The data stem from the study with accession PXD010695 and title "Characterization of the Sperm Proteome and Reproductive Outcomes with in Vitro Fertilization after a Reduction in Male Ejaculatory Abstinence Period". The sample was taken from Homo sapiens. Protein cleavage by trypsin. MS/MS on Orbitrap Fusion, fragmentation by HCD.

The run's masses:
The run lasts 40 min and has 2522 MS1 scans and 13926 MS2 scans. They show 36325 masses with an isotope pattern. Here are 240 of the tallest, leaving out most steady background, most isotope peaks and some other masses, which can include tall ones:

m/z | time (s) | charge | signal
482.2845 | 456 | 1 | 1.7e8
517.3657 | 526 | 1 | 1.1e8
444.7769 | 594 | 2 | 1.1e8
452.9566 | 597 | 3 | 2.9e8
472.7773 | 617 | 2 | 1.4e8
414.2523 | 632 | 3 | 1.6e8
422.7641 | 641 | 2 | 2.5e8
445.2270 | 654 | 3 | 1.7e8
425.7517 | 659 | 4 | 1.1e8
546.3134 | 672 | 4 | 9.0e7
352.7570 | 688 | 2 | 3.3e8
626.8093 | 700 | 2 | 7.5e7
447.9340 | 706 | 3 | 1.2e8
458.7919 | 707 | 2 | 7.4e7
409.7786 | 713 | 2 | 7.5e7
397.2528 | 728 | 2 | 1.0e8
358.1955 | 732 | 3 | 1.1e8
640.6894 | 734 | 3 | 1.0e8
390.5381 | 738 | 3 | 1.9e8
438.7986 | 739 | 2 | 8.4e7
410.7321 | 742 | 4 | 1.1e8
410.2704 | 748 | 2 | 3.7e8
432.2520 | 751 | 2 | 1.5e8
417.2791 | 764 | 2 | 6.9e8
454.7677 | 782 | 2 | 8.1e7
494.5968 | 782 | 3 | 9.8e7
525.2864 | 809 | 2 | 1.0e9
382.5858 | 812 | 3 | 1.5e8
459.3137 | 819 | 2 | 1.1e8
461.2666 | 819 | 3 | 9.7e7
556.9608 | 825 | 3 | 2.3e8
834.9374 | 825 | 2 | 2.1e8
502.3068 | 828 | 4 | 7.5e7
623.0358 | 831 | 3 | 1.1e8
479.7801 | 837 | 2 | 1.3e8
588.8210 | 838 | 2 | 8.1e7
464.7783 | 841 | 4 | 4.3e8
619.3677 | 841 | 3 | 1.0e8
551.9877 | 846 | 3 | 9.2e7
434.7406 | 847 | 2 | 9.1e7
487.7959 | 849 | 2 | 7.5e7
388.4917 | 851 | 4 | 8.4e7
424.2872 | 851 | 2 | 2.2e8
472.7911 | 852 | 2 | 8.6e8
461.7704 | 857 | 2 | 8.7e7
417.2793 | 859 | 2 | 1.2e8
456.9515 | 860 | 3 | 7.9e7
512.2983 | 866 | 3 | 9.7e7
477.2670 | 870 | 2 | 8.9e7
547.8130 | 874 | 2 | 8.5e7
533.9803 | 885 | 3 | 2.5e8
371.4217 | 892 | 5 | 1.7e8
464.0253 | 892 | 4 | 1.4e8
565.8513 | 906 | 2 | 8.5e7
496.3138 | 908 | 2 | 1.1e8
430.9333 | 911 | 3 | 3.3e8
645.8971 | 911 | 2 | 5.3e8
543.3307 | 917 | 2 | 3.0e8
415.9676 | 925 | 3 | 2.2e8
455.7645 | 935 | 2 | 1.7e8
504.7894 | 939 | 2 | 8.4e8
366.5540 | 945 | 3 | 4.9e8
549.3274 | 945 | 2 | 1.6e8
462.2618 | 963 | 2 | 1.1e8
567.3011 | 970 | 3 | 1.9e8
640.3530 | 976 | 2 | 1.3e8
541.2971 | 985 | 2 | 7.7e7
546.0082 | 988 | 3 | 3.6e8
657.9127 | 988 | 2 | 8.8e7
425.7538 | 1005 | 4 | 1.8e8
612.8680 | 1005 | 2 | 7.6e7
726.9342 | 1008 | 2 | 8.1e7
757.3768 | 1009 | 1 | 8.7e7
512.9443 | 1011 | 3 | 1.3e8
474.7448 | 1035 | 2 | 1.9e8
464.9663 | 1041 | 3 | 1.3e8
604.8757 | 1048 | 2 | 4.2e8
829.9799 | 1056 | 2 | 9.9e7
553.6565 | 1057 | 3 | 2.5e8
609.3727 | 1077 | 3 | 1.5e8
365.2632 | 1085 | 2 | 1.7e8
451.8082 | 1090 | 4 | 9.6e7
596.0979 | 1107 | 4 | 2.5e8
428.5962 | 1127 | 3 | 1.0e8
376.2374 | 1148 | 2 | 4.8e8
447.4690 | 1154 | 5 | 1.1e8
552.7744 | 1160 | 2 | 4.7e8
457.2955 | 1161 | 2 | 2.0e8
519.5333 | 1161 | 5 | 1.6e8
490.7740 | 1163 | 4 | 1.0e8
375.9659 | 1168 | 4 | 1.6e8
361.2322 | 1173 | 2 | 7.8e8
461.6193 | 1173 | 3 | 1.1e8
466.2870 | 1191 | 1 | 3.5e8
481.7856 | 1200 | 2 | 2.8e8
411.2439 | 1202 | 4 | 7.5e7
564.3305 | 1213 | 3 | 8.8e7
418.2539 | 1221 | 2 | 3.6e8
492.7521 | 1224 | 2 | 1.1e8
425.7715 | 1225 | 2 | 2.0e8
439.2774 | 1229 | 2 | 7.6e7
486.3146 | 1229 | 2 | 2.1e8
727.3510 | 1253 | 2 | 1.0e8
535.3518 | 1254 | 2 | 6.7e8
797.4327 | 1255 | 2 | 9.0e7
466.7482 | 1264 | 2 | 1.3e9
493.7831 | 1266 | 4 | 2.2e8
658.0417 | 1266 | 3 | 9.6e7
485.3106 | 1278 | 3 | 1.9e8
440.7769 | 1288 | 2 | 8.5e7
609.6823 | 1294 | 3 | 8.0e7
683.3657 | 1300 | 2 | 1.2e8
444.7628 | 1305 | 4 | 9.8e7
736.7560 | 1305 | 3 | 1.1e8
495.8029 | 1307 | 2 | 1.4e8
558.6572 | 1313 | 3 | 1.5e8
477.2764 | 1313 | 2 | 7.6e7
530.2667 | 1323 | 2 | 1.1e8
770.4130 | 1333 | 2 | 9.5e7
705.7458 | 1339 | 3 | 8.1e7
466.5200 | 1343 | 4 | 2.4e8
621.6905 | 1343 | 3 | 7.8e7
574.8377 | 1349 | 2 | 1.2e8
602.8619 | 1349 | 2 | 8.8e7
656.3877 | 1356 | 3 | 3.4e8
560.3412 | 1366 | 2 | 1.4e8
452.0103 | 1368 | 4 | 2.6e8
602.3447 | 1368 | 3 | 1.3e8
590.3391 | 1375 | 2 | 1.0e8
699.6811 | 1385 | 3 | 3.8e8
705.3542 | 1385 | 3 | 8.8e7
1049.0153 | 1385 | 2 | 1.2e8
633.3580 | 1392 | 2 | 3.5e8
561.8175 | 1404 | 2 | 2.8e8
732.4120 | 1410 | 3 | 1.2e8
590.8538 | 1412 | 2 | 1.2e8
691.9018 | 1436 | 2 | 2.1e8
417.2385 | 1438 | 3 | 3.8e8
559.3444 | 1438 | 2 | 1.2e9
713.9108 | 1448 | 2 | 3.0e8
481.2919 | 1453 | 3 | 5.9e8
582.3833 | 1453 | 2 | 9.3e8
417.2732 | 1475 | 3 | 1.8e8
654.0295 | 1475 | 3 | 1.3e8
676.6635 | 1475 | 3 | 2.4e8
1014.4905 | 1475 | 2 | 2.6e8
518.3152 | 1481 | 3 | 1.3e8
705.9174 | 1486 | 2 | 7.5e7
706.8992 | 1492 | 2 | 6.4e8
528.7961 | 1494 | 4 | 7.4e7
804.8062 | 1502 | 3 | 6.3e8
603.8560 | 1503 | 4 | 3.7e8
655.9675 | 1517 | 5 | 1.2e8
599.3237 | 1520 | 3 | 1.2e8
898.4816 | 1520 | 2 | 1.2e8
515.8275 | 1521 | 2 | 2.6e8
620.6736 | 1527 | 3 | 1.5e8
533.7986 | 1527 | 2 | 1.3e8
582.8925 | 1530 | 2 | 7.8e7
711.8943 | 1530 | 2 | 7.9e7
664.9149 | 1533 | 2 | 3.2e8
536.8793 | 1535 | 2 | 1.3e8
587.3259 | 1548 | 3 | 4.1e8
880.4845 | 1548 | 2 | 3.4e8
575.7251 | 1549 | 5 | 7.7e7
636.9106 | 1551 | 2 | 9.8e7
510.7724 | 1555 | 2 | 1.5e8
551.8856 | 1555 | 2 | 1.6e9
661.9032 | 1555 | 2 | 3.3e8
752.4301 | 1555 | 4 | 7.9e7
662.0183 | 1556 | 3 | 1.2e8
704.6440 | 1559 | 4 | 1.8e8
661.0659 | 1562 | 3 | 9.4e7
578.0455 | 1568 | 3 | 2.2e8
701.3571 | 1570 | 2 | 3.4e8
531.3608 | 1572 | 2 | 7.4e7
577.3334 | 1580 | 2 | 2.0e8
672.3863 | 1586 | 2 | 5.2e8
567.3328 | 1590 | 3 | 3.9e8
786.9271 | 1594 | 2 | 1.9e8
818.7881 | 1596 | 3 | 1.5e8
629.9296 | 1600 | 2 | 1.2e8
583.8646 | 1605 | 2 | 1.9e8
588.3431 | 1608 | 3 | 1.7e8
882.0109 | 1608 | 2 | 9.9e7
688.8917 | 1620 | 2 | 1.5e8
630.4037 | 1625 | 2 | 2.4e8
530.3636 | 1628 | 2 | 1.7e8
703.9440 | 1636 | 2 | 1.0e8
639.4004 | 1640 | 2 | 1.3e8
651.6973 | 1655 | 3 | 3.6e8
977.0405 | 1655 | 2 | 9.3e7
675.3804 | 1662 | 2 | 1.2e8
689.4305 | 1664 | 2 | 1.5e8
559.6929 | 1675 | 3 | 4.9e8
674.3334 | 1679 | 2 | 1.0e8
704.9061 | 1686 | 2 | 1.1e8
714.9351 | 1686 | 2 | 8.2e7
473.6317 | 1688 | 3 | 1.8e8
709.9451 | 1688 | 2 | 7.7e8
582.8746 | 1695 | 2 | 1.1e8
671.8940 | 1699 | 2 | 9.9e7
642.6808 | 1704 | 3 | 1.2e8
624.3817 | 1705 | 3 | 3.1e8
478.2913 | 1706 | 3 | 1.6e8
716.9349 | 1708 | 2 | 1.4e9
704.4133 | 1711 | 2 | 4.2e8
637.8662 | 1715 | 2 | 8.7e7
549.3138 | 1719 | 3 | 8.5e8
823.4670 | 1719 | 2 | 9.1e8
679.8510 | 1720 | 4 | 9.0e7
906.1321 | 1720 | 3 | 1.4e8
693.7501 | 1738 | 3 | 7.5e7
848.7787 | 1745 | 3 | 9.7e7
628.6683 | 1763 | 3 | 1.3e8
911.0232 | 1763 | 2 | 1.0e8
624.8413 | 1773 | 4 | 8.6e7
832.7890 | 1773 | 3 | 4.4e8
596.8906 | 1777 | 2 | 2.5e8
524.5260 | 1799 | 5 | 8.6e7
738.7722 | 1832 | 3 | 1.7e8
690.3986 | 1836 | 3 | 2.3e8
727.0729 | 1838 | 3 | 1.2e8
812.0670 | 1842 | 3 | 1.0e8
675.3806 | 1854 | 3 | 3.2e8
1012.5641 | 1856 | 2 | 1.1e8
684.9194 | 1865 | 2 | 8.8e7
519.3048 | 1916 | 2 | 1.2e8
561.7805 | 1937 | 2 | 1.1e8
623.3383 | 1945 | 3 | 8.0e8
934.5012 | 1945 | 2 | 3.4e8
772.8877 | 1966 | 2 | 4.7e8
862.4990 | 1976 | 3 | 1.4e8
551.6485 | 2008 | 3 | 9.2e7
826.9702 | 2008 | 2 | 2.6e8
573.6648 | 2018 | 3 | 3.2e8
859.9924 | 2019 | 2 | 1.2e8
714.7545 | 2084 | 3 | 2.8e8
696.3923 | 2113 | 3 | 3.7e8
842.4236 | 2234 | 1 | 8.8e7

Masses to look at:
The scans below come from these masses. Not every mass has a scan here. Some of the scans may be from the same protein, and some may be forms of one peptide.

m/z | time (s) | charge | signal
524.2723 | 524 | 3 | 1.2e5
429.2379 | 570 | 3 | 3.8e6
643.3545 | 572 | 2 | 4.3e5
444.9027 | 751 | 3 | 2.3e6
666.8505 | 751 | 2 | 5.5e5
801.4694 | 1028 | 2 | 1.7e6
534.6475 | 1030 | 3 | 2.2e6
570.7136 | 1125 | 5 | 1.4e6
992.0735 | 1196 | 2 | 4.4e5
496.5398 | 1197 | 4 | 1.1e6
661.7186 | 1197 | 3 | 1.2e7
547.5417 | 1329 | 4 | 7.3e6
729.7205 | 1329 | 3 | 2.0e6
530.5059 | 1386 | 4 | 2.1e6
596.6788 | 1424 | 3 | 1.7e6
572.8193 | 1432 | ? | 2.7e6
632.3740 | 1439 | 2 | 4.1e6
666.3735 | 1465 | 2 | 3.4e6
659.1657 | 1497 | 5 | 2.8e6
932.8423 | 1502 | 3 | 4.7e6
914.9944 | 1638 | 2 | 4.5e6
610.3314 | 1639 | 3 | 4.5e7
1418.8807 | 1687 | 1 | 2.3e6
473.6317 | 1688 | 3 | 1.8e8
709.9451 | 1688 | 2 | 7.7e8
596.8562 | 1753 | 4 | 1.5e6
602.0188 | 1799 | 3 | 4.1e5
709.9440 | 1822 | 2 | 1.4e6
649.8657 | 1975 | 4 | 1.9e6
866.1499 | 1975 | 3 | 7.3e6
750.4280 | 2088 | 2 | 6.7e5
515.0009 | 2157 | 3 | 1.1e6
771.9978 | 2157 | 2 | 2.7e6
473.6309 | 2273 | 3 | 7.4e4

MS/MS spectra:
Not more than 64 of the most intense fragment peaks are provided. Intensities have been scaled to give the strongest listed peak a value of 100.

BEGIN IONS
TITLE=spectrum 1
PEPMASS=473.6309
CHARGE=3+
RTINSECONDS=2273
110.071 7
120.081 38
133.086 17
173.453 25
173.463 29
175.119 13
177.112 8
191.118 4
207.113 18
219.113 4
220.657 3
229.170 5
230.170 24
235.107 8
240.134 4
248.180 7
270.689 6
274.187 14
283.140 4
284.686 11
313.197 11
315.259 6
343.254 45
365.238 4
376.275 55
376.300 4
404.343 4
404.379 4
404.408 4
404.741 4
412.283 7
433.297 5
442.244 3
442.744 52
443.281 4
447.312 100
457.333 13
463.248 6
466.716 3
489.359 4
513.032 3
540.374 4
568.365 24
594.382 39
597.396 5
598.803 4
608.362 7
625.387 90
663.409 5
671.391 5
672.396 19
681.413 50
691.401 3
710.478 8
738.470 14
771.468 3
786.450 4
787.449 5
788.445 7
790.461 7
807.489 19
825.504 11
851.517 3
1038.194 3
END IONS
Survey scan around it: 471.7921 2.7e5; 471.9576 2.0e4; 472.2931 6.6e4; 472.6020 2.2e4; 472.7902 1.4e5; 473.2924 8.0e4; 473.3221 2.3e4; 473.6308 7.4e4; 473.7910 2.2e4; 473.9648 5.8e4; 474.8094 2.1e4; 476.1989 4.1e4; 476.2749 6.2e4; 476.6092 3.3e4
Leading candidate: (+229.16)-LPQGLSFAK(+229.16) [99%]
From: Acrosin (ACR, P10323)
Fragment assignments: 120.081 immonium F, 191.118 int. FA-CO, 207.113 int. SF-CO, 219.113 int. FA, 230.170 whole tag, 235.107 int. SF, 283.140 int. PQG, 315.259 a1, 343.254 b1, 376.275 y1, 447.312 y2, 540.374 a3, 568.365 b3, 594.382 y3, 597.396 a4, 608.362 b4-NH3, 625.387 b4, 663.409 y4-H2O, 681.413 y4, 710.478 a5, 738.470 b5, 807.489 b6-H2O, 825.504 b6, 851.517 y6

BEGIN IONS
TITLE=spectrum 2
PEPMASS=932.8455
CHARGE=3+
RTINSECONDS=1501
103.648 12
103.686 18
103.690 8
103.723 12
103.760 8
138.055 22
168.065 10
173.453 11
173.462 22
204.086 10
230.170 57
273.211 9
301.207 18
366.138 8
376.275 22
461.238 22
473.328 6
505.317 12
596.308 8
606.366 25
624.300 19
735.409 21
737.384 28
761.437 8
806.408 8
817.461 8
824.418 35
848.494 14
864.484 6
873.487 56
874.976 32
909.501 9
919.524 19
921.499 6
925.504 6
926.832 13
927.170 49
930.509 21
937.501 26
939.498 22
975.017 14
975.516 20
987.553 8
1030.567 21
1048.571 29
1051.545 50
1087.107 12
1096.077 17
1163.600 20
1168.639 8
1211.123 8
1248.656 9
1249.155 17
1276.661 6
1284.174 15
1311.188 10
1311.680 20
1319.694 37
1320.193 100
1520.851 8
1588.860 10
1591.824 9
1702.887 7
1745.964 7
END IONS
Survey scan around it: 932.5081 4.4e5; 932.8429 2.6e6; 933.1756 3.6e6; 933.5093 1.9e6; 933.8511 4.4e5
Leading candidate: (+229.16)-AC(+57.02)YLSINPQK(+229.16)DEALETEK(+229.16) [99%]
From: Beta-centractin (ACTR1B, P42025)
Fragment assignments: 230.170 whole tag, 273.211 a1, 301.207 b1, 376.275 y1, 461.238 b2, 505.317 y2, 596.308 a3, 606.366 y3, 624.300 b3, 735.409 y4, 737.384 b4, 806.408 b5-H2O, 817.461 b10²⁺, 824.418 b5, 848.494 y5, 864.484 y11-H2O²⁺, 873.487 y11²⁺, 874.976 b11²⁺, 909.501 a6, 919.524 y6, 921.499 y12-H2O²⁺, 926.832 p-H2O³⁺, 927.170 p-NH3³⁺, 930.509 y12²⁺, 937.501 b6, 939.498 b12²⁺, 975.017 b13²⁺, 975.516 b13²⁺ 13C, 1030.567 y14²⁺, 1048.571 y7, 1051.545 b7, 1087.107 y15²⁺, 1096.077 b15²⁺, 1163.600 y8, 1168.639 y16²⁺, 1211.123 b17²⁺, 1248.656 y17²⁺, 1249.155 y17²⁺ 13C, 1276.661 b9, 1520.851 y9, 1745.964 y11

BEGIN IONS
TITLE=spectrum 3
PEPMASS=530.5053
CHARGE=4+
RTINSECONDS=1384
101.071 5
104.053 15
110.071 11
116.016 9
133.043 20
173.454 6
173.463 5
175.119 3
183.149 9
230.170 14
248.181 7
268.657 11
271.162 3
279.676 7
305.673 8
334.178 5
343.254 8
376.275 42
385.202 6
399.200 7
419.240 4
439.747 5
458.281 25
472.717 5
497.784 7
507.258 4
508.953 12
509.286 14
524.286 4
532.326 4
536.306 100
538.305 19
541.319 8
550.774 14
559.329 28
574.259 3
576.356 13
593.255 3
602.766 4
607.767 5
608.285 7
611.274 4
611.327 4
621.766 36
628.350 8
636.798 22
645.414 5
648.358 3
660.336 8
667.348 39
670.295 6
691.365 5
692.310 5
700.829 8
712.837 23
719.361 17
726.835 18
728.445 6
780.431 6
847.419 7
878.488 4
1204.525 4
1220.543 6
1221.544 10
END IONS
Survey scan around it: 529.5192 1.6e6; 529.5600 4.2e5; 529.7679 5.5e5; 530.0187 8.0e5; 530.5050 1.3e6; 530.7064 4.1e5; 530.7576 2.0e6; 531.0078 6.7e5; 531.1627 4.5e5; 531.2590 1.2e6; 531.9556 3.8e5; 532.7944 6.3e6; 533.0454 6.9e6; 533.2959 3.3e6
Leading candidate: unassigned

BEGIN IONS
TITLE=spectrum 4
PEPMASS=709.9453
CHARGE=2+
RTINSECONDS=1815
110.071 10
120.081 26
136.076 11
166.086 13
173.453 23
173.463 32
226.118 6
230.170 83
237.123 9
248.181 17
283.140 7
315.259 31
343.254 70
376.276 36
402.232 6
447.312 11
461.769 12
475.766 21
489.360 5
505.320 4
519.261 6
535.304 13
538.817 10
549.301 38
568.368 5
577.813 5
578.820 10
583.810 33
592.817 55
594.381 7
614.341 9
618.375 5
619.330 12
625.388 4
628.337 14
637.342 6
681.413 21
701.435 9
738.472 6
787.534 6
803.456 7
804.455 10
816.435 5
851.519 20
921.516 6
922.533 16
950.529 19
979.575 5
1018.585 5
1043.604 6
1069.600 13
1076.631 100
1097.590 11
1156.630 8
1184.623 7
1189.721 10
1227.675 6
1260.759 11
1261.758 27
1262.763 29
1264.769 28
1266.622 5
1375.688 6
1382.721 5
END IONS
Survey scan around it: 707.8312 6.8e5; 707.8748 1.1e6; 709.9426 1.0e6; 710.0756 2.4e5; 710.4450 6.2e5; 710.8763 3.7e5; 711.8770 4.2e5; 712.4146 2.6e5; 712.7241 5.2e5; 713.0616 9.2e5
The same neutral mass as scan 1, in a different charge state, but 8 min earlier. Recurring here: scan 1's b3, b4, b5, y1, y2, y3, y4 and y6.
Leading candidate: (+229.16)-LPQGLSFAK(+229.16) [99%]
From: Acrosin (ACR, P10323)
Fragment assignments: 120.081 immonium F, 230.170 whole tag, 283.140 int. PQG, 315.259 a1, 343.254 b1, 376.276 y1, 447.312 y2, 538.817 y8²⁺, 568.368 b3, 594.381 y3, 625.388 b4, 681.413 y4, 701.435 p-NH3²⁺, 738.472 b5, 851.519 y6, 979.575 y7, 1043.604 b8, 1076.631 y8

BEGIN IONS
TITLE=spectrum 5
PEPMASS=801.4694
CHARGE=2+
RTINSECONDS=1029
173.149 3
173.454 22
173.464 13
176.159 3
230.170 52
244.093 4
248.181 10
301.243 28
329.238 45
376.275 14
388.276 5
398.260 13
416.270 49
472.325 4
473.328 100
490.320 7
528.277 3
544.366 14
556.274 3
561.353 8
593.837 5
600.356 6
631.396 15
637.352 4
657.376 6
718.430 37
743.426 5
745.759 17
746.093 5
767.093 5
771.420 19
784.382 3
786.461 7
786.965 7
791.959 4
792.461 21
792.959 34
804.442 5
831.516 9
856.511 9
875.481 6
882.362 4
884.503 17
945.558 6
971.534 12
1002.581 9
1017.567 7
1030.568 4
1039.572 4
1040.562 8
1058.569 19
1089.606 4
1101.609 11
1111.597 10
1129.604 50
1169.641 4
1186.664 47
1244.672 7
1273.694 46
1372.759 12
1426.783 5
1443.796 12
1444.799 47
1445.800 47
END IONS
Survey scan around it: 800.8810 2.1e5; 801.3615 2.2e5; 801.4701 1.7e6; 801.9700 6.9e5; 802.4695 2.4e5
Leading candidate: (+229.16)-VSPSGNISSAPK(+229.16) [99%]
From: SUN domain-containing protein 3 (SUN3, Q8TAQ9)
Fragment assignments: 230.170 whole tag, 301.243 a1, 329.238 b1, 376.275 y1, 388.276 a2, 398.260 b2-H2O, 416.270 b2, 473.328 y2, 544.366 y3, 556.274 int. PSGNIS, 593.837 y10²⁺, 600.356 b4, 631.396 y4, 637.352 y11²⁺, 657.376 b5, 718.430 y5, 743.426 a6, 771.420 b6, 792.461 p-H2O²⁺, 792.959 p-NH3²⁺, 831.516 y6, 856.511 a7, 884.503 b7, 945.558 y7, 971.534 b8, 1002.581 y8, 1030.568 a9, 1040.562 b9-H2O, 1058.569 b9, 1089.606 y9, 1101.609 a10, 1111.597 b10-H2O, 1129.604 b10, 1169.641 y10-NH3, 1186.664 y10, 1273.694 y11

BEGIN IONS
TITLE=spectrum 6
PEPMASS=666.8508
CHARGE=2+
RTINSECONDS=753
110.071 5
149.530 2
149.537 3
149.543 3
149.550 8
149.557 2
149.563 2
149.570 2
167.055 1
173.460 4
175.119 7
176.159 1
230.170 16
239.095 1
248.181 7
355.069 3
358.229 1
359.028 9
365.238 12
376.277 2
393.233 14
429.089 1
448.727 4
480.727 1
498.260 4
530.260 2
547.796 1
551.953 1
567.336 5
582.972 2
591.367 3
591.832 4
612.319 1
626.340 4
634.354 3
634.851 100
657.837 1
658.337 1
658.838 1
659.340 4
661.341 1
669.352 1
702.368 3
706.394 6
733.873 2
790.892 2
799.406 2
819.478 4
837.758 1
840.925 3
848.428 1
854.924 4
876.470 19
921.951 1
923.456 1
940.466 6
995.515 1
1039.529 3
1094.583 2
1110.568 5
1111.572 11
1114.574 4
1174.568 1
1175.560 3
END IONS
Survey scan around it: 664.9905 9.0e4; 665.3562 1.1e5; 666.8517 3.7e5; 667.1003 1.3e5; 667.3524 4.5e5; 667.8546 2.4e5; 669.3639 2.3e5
Leading candidate: (+229.16)-YPM(+15.99)EHGVVR [98%]
From: Beta-centractin (ACTR1B, P42025)
Fragment assignments: 110.071 immonium H, 175.119 y1, 230.170 whole tag, 365.238 a1, 393.233 b1, 480.727 b6²⁺, 530.260 b7²⁺, 567.336 y5, 634.851 p-CH4SO²⁺, 658.337 p-NH3²⁺, 658.838 p-NH3²⁺ 13C, 702.368 b4-CH4SO, 876.470 y8-CH4SO, 940.466 y8, 995.515 b7-CH4SO, 1094.583 b8-CH4SO

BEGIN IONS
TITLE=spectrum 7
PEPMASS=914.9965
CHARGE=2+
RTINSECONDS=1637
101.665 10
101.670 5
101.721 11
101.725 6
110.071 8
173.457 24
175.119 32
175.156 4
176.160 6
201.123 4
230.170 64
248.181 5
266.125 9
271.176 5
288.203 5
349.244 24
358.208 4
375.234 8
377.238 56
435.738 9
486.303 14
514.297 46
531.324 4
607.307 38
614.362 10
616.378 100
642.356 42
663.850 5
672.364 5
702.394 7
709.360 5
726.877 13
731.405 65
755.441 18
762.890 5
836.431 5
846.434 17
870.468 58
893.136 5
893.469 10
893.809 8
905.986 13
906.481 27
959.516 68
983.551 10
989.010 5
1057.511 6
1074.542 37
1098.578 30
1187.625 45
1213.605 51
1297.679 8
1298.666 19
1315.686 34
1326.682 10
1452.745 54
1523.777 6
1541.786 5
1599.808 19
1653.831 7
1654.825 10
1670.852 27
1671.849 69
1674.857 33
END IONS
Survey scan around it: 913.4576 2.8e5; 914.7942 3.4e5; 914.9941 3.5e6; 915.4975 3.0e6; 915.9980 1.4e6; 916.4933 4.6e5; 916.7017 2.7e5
Leading candidate: (+229.16)-FHQLDIDDLQSIR [99%]
From: Carbonyl reductase [NADPH] 1 (CBR1, P16152) (or a close relative)
Fragment assignments: 110.071 immonium H, 175.119 y1, 201.123 int. SI, 230.170 whole tag, 266.125 int. HQ, 271.176 y2-NH3, 288.203 y2, 349.244 a1, 358.208 y3-NH3, 375.234 y3, 377.238 b1, 486.303 a2, 514.297 b2, 607.307 b8²⁺, 614.362 a3, 616.378 y5, 642.356 b3, 663.850 b9²⁺, 726.877 y12²⁺, 731.405 y6, 755.441 b4, 846.434 y7, 870.468 b5, 905.986 p-H2O²⁺, 906.481 p-NH3²⁺, 959.516 y8, 983.551 b6, 1057.511 y9-NH3, 1074.542 y9, 1098.578 b7, 1187.625 y10, 1213.605 b8, 1297.679 y11-H2O, 1298.666 y11-NH3, 1315.686 y11, 1326.682 b9, 1452.745 y12, 1523.777 b11-H2O, 1541.786 b11

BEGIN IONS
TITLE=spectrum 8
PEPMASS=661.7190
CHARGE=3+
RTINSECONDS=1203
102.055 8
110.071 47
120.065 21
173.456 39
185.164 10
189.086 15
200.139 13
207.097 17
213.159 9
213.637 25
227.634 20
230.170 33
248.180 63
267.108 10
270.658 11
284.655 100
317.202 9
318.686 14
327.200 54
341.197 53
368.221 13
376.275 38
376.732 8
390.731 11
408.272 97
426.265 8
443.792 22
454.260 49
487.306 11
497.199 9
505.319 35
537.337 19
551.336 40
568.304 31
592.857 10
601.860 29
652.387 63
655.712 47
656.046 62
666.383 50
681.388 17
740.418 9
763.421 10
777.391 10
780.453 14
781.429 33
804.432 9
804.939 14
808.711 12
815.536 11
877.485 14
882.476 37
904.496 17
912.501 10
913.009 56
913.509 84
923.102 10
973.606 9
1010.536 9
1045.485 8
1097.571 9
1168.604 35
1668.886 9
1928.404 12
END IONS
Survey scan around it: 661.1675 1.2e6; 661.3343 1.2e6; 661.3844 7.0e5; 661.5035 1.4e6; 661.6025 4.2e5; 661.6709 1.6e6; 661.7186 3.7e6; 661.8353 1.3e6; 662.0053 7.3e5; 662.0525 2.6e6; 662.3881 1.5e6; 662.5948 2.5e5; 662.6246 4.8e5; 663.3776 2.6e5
Leading candidate: (+229.16)-K(+229.16)IDASQTEFEK(+229.16) [99%]
From: Protein transport protein Sec31A (SEC31A, O94979)
Fragment assignments: 102.055 immonium E, 230.170 whole tag, 376.275 y1, 408.272 b3²⁺, 443.792 b4²⁺, 487.306 b5²⁺, 505.319 y2, 551.336 b6²⁺, 592.857 b7-H2O²⁺, 601.860 b7²⁺, 652.387 y3, 655.712 p-H2O³⁺, 656.046 p-NH3³⁺, 666.383 b8²⁺, 763.421 y4-H2O, 781.429 y4, 804.432 b10²⁺, 804.939 b10²⁺ 13C, 815.536 b3, 882.476 y5, 973.606 b5, 1010.536 y6, 1097.571 y7, 1168.604 y8

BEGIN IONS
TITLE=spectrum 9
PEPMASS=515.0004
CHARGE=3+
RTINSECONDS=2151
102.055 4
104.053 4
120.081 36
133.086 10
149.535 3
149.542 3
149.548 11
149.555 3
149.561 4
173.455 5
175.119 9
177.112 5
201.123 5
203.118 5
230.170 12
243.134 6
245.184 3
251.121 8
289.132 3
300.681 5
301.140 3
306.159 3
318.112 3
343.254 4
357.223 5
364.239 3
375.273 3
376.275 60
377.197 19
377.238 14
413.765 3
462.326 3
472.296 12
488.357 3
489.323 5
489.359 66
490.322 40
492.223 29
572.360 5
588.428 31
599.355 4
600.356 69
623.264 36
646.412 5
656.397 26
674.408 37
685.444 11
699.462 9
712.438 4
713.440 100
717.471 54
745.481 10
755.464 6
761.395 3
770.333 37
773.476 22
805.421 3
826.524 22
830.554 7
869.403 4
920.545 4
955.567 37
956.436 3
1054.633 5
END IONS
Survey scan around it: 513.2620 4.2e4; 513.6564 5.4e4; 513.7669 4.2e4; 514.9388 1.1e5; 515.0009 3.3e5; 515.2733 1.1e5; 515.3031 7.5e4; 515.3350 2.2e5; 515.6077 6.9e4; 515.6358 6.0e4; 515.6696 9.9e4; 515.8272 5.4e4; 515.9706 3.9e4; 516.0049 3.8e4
Leading candidate: (+229.16)-LQ(+0.98)QLIEVLK(+229.16) [99%]
From: Acrosin (ACR, P10323)
Fragment assignments: 102.055 immonium E, 230.170 whole tag, 243.134 int. IE, 245.184 y2²⁺, 343.254 b1, 376.275 y1, 472.296 b2, 489.359 y2, 572.360 a3, 588.428 y3, 600.356 b3, 685.444 a4, 699.462 y4-H2O, 713.440 b4, 717.471 y4, 826.524 b5, 830.554 y5, 955.567 b6, 1054.633 b7

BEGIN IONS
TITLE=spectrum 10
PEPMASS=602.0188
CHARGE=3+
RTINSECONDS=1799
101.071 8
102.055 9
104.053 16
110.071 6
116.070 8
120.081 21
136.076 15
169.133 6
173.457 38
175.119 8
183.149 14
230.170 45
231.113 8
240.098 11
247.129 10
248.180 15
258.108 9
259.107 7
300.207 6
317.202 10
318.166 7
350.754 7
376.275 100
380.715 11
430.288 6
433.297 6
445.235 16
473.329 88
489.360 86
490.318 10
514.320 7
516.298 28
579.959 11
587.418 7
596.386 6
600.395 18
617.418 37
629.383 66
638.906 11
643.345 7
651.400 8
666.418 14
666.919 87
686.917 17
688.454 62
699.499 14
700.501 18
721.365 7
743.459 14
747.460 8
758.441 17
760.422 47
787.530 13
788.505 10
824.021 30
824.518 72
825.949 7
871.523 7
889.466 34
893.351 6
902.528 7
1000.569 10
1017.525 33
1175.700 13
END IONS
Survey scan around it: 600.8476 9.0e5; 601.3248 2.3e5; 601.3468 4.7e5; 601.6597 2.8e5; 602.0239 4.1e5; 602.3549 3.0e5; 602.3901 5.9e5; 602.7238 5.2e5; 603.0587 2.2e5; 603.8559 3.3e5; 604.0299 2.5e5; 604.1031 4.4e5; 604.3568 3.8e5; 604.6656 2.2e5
Leading candidate: (+229.16)-SAQLMEQVAQLK(+229.16) [99%]
From: Dynactin subunit 1 (DCTN1, Q14203)
Fragment assignments: 101.071 immonium Q, 102.055 immonium E, 104.053 immonium M, 230.170 whole tag, 240.098 int. EQ-H2O, 258.108 int. EQ, 317.202 b1, 376.275 y1, 489.360 y2, 516.298 b3, 600.395 y3-NH3, 617.418 y3, 629.383 b4, 688.454 y4, 760.422 b5, 787.530 y5, 889.466 b6, 902.528 p²⁺, 1017.525 b7

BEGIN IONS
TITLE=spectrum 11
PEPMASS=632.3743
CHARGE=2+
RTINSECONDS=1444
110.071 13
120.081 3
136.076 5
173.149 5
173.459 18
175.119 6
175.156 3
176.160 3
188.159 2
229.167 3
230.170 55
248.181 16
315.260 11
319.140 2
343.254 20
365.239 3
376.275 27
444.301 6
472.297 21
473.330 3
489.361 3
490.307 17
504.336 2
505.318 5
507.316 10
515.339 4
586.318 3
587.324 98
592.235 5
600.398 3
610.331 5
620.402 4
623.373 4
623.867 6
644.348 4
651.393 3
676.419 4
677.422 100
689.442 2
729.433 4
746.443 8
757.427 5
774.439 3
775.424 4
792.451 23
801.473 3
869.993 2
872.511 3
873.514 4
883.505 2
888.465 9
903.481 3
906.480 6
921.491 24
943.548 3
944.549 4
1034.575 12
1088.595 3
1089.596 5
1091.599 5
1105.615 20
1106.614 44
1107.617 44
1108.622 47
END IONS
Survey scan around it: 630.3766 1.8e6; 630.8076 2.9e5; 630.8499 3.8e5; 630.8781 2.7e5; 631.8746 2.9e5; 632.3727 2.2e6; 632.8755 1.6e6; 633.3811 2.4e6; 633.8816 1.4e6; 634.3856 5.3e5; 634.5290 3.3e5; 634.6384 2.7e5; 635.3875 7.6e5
Leading candidate: no peptide assigned

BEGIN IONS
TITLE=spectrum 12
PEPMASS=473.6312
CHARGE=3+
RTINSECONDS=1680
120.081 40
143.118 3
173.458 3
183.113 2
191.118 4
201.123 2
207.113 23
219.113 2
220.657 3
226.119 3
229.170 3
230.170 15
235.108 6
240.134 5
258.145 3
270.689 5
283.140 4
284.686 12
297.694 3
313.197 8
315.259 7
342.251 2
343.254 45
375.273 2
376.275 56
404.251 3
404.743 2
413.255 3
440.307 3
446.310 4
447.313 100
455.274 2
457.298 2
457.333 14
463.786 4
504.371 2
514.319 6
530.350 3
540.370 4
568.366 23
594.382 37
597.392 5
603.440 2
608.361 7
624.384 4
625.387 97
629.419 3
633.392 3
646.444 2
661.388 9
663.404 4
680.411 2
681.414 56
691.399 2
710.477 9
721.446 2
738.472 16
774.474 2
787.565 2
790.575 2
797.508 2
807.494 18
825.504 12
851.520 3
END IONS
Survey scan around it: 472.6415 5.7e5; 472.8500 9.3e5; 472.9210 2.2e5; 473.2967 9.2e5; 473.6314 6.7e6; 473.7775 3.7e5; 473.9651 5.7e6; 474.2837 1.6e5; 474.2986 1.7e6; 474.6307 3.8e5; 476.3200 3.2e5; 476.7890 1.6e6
Same precursor as scan 1, but 10 min earlier. The peaks in common include scan 1's b4, b5, b6, y1, y2, y3, y4 and y6.
Leading candidate: (+229.16)-LPQGLSFAK(+229.16) [99%]
From: Acrosin (ACR, P10323)
Fragment assignments: 120.081 immonium F, 183.113 int. LS-H2O, 191.118 int. FA-CO, 201.123 int. LS, 207.113 int. SF-CO, 219.113 int. FA, 226.119 int. PQ, 230.170 whole tag, 235.108 int. SF, 240.134 int. GLS-H2O, 258.145 int. GLS, 283.140 int. PQG, 297.694 y3²⁺, 315.259 a1, 343.254 b1, 376.275 y1, 440.307 b2, 447.313 y2, 540.370 a3, 568.366 b3, 594.382 y3, 597.392 a4, 608.361 b4-NH3, 625.387 b4, 663.404 y4-H2O, 681.414 y4, 710.477 a5, 721.446 b5-NH3, 738.472 b5, 797.508 a6, 807.494 b6-H2O, 825.504 b6, 851.520 y6

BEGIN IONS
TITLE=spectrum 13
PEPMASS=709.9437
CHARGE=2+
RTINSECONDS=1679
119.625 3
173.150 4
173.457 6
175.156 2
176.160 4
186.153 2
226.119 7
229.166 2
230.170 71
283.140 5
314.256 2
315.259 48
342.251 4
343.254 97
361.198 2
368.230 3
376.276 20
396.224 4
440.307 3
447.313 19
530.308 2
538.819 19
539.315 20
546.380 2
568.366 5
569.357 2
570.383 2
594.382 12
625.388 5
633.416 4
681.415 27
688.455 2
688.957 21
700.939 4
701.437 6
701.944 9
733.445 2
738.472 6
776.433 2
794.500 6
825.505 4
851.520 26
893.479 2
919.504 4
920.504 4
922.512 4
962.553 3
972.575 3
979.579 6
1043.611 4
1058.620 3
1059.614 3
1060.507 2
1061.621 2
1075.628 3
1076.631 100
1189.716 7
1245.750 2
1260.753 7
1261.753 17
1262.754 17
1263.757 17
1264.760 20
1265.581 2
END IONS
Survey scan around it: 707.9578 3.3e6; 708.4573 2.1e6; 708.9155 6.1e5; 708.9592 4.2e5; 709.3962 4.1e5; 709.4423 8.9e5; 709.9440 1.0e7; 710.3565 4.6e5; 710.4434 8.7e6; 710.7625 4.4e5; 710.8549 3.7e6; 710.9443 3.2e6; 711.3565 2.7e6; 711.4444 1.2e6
The same neutral mass as scan 12, at another charge and at about the same time. The peaks in common include that scan's b4, b5, b6, y1, y2, y3, y4 and y6.
Leading candidate: (+229.16)-LPQGLSFAK(+229.16) [99%]
From: Acrosin (ACR, P10323)
Fragment assignments: 226.119 int. PQ, 230.170 whole tag, 283.140 int. PQG, 315.259 a1, 343.254 b1, 376.276 y1, 396.224 int. PQGL, 440.307 b2, 447.313 y2, 530.308 y8-NH3²⁺, 538.819 y8²⁺, 568.366 b3, 594.382 y3, 625.388 b4, 681.415 y4, 700.939 p-H2O²⁺, 701.437 p-NH3²⁺, 701.944 p-NH3²⁺ 13C, 738.472 b5, 794.500 y5, 825.505 b6, 851.520 y6, 962.553 y7-NH3, 972.575 b7, 979.579 y7, 1043.611 b8, 1058.620 y8-H2O, 1059.614 y8-NH3, 1076.631 y8

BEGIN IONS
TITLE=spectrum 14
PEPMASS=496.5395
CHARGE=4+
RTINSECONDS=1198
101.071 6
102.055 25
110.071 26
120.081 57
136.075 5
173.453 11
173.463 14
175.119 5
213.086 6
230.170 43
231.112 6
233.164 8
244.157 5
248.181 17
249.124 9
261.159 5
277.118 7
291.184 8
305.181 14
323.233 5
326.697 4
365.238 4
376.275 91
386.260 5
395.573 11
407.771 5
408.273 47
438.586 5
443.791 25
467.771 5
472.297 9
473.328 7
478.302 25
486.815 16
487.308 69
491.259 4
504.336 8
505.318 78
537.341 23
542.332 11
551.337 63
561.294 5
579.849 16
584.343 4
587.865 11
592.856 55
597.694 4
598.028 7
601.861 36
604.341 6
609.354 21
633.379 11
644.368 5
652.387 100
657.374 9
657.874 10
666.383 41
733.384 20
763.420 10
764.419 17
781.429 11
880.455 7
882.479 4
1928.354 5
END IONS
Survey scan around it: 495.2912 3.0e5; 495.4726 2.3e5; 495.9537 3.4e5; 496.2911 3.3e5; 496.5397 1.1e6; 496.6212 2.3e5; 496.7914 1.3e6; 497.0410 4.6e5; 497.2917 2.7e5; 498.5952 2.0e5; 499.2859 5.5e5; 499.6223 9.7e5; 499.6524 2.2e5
The same neutral mass as scan 8, in a different charge state and at about the same time. Recurring here: that scan's b6²⁺, b7²⁺, b8²⁺, y1, y2, y3, y4 and y5.
Leading candidate: (+229.16)-K(+229.16)IDASQTEFEK(+229.16) [99%]
From: Protein transport protein Sec31A (SEC31A, O94979)
Fragment assignments: 101.071 immonium Q, 102.055 immonium E, 120.081 immonium F, 230.170 whole tag, 244.157 y2-H2O²⁺, 249.124 int. EF-CO, 277.118 int. EF, 326.697 y3²⁺, 376.275 y1, 408.273 b3²⁺, 443.791 b4²⁺, 478.302 b5-H2O²⁺, 487.308 b5²⁺, 505.318 y2, 542.332 b6-H2O²⁺, 551.337 b6²⁺, 592.856 b7-H2O²⁺, 601.861 b7²⁺, 652.387 y3, 657.374 b8-H2O²⁺, 657.874 b8-NH3²⁺, 666.383 b8²⁺, 763.420 y4-H2O, 781.429 y4, 882.479 y5

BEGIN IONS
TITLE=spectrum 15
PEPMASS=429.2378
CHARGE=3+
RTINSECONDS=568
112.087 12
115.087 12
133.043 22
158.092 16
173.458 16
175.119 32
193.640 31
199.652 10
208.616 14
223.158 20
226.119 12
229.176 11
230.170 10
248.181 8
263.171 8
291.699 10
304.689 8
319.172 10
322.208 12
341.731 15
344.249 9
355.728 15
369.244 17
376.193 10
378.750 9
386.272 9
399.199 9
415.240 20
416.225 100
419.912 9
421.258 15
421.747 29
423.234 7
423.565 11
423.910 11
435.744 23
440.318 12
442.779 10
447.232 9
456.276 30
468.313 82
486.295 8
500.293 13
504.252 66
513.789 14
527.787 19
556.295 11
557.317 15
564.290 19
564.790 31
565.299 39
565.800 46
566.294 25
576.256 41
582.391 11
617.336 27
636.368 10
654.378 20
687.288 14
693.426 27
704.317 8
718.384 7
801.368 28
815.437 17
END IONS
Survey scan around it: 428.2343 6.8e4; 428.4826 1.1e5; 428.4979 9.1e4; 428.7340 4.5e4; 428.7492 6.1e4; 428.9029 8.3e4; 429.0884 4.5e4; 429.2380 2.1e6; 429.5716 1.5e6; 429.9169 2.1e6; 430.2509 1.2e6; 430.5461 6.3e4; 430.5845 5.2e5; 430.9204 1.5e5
Leading candidate: (+229.16)-RVPQC(+57.02)PSGR [99%]
From: Proteasomal ubiquitin receptor ADRM1 (ADRM1, Q16186)
Fragment assignments: 112.087 immonium R-NH3, 133.043 immonium C(cam), 158.092 y1-NH3, 175.119 y1, 193.640 b1²⁺, 208.616 y4²⁺, 226.119 int. PQ, 230.170 whole tag, 291.699 b3²⁺, 319.172 y3, 355.728 b4²⁺, 386.272 b1, 399.199 y4-NH3, 416.225 y4, 423.234 p-H2O³⁺, 423.565 p-NH3³⁺, 435.744 b5²⁺, 468.313 b2-NH3, 527.787 b7²⁺, 556.295 b8²⁺, 576.256 y5, 582.391 b3, 687.288 y6-NH3, 693.426 b4-NH3, 704.317 y6, 801.368 y7

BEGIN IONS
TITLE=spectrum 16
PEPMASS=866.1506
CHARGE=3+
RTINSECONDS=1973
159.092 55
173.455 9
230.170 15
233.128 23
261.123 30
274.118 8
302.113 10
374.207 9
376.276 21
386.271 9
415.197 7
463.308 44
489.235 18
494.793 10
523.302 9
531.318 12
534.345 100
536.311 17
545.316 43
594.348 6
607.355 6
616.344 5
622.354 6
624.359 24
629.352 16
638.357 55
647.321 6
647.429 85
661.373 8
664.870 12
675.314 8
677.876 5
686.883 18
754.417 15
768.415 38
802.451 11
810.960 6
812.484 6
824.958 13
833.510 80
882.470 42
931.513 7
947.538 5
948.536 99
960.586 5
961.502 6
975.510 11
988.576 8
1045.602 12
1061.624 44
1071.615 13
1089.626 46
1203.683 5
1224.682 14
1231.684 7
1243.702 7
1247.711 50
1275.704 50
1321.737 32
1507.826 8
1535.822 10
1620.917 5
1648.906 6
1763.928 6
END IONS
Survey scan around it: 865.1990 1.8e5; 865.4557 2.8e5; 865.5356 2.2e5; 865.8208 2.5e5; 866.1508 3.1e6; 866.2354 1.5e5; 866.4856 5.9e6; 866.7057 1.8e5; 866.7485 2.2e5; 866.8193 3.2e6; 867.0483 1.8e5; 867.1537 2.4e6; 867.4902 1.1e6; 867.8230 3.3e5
Leading candidate: (+229.16)-RPGIYTATWPYLN(+0.98)WIASK(+229.16) [99%]
From: Acrosin (ACR, P10323)
Fragment assignments: 159.092 immonium W, 230.170 whole tag, 233.128 int. PY-CO, 261.123 int. PY, 274.118 int. N(+0.98)W-CO, 302.113 int. N(+0.98)W, 374.207 int. PYL, 376.276 y1, 386.271 b1, 415.197 int. LN(+0.98)W, 463.308 y2, 489.235 int. PYLN(+0.98), 494.793 b7²⁺, 531.318 y7²⁺, 534.345 y3, 536.311 b8-H2O²⁺, 545.316 b8²⁺, 629.352 b9-H2O²⁺, 638.357 b9²⁺, 647.429 y4, 661.373 y9²⁺, 675.314 int. PYLN(+0.98)W, 677.876 b10-H2O²⁺, 686.883 b10²⁺, 754.417 y10²⁺, 768.415 b11²⁺, 824.958 b12²⁺, 833.510 y5, 882.470 b13²⁺, 931.513 y6-NH3, 948.536 y6, 960.586 a7, 975.510 b14²⁺, 988.576 b7, 1061.624 y7, 1071.615 b8-H2O, 1089.626 b8, 1224.682 y8, 1247.711 a9, 1275.704 b9, 1321.737 y9, 1507.826 y10, 1535.822 b11, 1620.917 a12, 1648.906 b12, 1763.928 b13

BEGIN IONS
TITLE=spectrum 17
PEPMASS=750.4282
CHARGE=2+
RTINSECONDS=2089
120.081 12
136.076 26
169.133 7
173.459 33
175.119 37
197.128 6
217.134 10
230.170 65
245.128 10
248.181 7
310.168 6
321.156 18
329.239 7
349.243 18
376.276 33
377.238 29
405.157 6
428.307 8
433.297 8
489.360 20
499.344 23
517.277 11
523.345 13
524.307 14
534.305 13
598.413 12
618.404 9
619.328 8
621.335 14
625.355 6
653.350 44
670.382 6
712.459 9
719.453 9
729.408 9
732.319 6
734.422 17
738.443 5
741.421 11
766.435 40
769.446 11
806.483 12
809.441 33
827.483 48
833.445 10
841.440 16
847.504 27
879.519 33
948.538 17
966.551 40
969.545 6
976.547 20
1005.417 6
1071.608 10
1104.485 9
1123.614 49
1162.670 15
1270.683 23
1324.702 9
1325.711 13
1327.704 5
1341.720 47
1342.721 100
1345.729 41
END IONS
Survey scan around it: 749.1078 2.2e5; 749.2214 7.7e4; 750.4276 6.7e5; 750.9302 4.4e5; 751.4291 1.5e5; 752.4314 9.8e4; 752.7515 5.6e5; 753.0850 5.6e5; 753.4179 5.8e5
Leading candidate: (+229.16)-FFEILSPVYR [99%]
From: Focal adhesion kinase 1 (PTK2, Q05397)
Fragment assignments: 120.081 immonium F, 136.076 immonium Y, 169.133 int. PV-CO, 175.119 y1, 197.128 int. PV, 230.170 whole tag, 321.156 y2-NH3, 349.243 a1, 377.238 b1, 517.277 y4-NH3, 524.307 b2, 534.305 y4, 621.335 y5, 625.355 a3, 653.350 b3, 734.422 y6, 738.443 a4, 741.421 p-H2O²⁺, 766.435 b4, 847.504 y7, 879.519 b5, 948.538 b6-H2O, 966.551 b6, 976.547 y8, 1123.614 y9, 1162.670 b8

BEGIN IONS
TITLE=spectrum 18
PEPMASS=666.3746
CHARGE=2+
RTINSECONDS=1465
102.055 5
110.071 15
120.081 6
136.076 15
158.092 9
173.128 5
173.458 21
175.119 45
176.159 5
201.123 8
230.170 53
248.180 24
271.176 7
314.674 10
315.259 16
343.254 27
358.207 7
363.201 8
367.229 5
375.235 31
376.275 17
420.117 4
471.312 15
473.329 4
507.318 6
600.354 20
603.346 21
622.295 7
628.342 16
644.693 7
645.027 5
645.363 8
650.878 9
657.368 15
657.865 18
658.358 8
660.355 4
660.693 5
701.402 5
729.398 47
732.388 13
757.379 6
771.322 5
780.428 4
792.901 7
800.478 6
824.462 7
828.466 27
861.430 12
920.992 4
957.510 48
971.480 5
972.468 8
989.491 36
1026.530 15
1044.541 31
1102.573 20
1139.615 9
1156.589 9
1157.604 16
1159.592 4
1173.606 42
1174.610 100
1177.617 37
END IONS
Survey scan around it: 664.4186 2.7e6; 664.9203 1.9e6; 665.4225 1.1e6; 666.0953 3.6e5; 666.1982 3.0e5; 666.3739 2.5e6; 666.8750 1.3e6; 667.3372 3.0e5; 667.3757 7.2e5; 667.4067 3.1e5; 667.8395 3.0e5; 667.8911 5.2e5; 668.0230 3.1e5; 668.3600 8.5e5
Leading candidate: (+229.16)-LQEEVESLR [99%]
From: Unconventional myosin-Vb (MYO5B, Q9ULV0)
Fragment assignments: 102.055 immonium E, 158.092 y1-NH3, 173.128 int. SL-CO, 175.119 y1, 201.123 int. SL, 230.170 whole tag, 271.176 y2-NH3, 315.259 a1, 343.254 b1, 358.207 y3-NH3, 375.235 y3, 471.312 b2, 600.354 b3, 603.346 y5, 657.368 p-H2O²⁺, 657.865 p-H2O²⁺ 13C, 701.402 a4, 729.398 b4, 732.388 y6, 828.466 b5, 861.430 y7, 957.510 b6, 971.480 y8-H2O, 972.468 y8-NH3, 989.491 y8, 1026.530 b7-H2O, 1044.541 b7, 1139.615 b8-H2O

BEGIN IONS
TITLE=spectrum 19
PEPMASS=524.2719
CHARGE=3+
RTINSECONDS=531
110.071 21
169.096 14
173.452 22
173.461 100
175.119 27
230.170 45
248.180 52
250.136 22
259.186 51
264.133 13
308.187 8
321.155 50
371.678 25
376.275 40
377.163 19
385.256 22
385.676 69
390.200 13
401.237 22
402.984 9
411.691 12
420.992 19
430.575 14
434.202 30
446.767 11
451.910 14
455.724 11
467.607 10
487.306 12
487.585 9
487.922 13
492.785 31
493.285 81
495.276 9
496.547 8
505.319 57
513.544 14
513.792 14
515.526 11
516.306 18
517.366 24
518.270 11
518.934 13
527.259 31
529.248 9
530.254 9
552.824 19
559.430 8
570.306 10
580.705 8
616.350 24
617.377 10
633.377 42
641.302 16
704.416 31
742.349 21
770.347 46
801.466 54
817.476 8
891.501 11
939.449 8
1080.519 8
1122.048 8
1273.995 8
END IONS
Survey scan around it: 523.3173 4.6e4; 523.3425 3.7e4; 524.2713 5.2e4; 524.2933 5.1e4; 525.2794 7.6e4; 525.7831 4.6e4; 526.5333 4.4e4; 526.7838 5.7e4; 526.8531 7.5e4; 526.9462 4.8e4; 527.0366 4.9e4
Leading candidate: (+229.16)-C(+57.02)HNEPAQEK(+229.16) [99%]
From: Protein MROH8 (MROH8, Q9H579)
Fragment assignments: 110.071 immonium H, 169.096 int. PA, 230.170 whole tag, 264.133 b2²⁺, 308.187 y3-H2O²⁺, 321.155 b3²⁺, 376.275 y1, 377.163 b4-NH3²⁺, 385.676 b4²⁺, 390.200 b1, 401.237 y5²⁺, 434.202 b5²⁺, 487.306 y2-H2O, 505.319 y2, 518.270 p-H2O³⁺, 527.259 b2, 616.350 y3-NH3, 633.377 y3, 641.302 b3, 704.416 y4, 742.349 a4, 770.347 b4, 801.466 y5

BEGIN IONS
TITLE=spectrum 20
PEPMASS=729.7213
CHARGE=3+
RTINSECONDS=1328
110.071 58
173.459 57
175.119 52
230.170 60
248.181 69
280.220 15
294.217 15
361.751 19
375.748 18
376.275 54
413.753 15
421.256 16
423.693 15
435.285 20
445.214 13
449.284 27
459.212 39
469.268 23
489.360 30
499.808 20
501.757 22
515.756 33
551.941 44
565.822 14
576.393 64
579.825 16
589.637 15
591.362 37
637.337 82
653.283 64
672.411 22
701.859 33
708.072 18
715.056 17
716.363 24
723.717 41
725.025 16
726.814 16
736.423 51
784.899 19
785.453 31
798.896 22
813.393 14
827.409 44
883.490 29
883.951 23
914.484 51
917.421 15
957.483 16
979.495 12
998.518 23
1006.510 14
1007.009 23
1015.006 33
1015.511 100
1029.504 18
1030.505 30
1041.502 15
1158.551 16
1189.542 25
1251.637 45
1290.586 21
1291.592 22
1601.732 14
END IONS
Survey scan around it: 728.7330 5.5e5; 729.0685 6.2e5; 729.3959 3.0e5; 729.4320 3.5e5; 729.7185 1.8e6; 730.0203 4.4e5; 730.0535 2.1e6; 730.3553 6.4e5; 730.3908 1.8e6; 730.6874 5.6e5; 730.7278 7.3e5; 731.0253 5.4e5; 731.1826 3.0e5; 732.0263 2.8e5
Leading candidate: (+229.16)-K(+229.16)YFTC(+57.02)DEGHGIFVR [99%]
From: Dynactin subunit 1 (DCTN1, Q14203)
Fragment assignments: 110.071 immonium H, 175.119 y1, 230.170 whole tag, 294.217 b1²⁺, 375.748 b2²⁺, 421.256 y3, 449.284 b3²⁺, 499.808 b4²⁺, 579.825 b5²⁺, 591.362 y5, 637.337 b6²⁺, 701.859 b7²⁺, 723.717 p-H2O³⁺, 798.896 b9²⁺, 827.409 b10²⁺, 883.951 b11²⁺, 914.484 y8, 957.483 b12²⁺, 1029.504 y9, 1189.542 y10, 1290.586 y11, 1291.592 y11 13C

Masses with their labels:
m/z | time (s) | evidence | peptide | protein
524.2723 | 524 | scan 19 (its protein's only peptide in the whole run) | (+229.16)-C(+57.02)HNEPAQEK(+229.16) | MROH8 (rests on one peptide)
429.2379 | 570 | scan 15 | (+229.16)-RVPQC(+57.02)PSGR | ADRM1
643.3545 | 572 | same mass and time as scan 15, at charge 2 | (+229.16)-RVPQC(+57.02)PSGR | ADRM1
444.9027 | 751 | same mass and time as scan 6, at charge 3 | (+229.16)-YPM(+15.99)EHGVVR | ACTR1B
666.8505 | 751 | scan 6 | (+229.16)-YPM(+15.99)EHGVVR | ACTR1B
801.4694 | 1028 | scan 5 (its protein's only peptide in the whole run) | (+229.16)-VSPSGNISSAPK(+229.16) | SUN3 (rests on one peptide)
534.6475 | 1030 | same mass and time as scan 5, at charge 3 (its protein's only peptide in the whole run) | (+229.16)-VSPSGNISSAPK(+229.16) | SUN3 (rests on one peptide)
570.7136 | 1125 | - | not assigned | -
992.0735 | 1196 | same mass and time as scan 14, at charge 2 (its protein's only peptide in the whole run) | (+229.16)-K(+229.16)IDASQTEFEK(+229.16) | SEC31A (rests on one peptide)
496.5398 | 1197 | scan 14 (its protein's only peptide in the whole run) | (+229.16)-K(+229.16)IDASQTEFEK(+229.16) | SEC31A (rests on one peptide)
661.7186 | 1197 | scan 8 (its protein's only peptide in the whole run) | (+229.16)-K(+229.16)IDASQTEFEK(+229.16) | SEC31A (rests on one peptide)
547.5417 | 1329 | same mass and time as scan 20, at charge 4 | (+229.16)-K(+229.16)YFTC(+57.02)DEGHGIFVR | DCTN1
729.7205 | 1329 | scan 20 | (+229.16)-K(+229.16)YFTC(+57.02)DEGHGIFVR | DCTN1
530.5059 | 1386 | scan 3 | not assigned | -
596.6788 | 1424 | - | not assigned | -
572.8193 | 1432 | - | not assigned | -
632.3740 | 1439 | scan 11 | not assigned | -
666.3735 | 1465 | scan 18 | (+229.16)-LQEEVESLR | MYO5B
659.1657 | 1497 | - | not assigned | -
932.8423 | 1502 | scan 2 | (+229.16)-AC(+57.02)YLSINPQK(+229.16)DEALETEK(+229.16) | ACTR1B
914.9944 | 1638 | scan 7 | (+229.16)-FHQLDIDDLQSIR | CBR1 (or a close relative)
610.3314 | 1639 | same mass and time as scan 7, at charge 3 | (+229.16)-FHQLDIDDLQSIR | CBR1 (or a close relative)
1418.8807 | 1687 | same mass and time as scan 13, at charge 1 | (+229.16)-LPQGLSFAK(+229.16) | ACR
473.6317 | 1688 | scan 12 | (+229.16)-LPQGLSFAK(+229.16) | ACR
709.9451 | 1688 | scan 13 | (+229.16)-LPQGLSFAK(+229.16) | ACR
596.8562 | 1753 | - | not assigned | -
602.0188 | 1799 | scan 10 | (+229.16)-SAQLMEQVAQLK(+229.16) | DCTN1
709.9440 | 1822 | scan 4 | (+229.16)-LPQGLSFAK(+229.16) | ACR
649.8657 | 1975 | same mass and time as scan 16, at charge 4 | (+229.16)-RPGIYTATWPYLN(+0.98)WIASK(+229.16) | ACR
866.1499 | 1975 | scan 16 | (+229.16)-RPGIYTATWPYLN(+0.98)WIASK(+229.16) | ACR
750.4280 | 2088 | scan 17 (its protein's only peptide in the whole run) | (+229.16)-FFEILSPVYR | PTK2 (rests on one peptide)
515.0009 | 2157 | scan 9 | (+229.16)-LQ(+0.98)QLIEVLK(+229.16) | ACR
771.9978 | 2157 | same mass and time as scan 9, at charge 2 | (+229.16)-LQ(+0.98)QLIEVLK(+229.16) | ACR
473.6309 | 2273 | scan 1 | (+229.16)-LPQGLSFAK(+229.16) | ACR

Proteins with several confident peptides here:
- Scans 1, 4, 9, 12, 13 and 16: 3 peptides of Acrosin (ACR, P10323). These scans cover residues 271-288, 378-386 and 388-396 of its 421 residues.
- Scans 2 and 6: 2 peptides of Beta-centractin (ACTR1B, P42025). These scans cover residues 73-81 and 221-238 of its 376 residues.
- Scans 10 and 20: 2 peptides of Dynactin subunit 1 (DCTN1, Q14203). These scans cover residues 77-90 and 1182-1193 of its 1278 residues.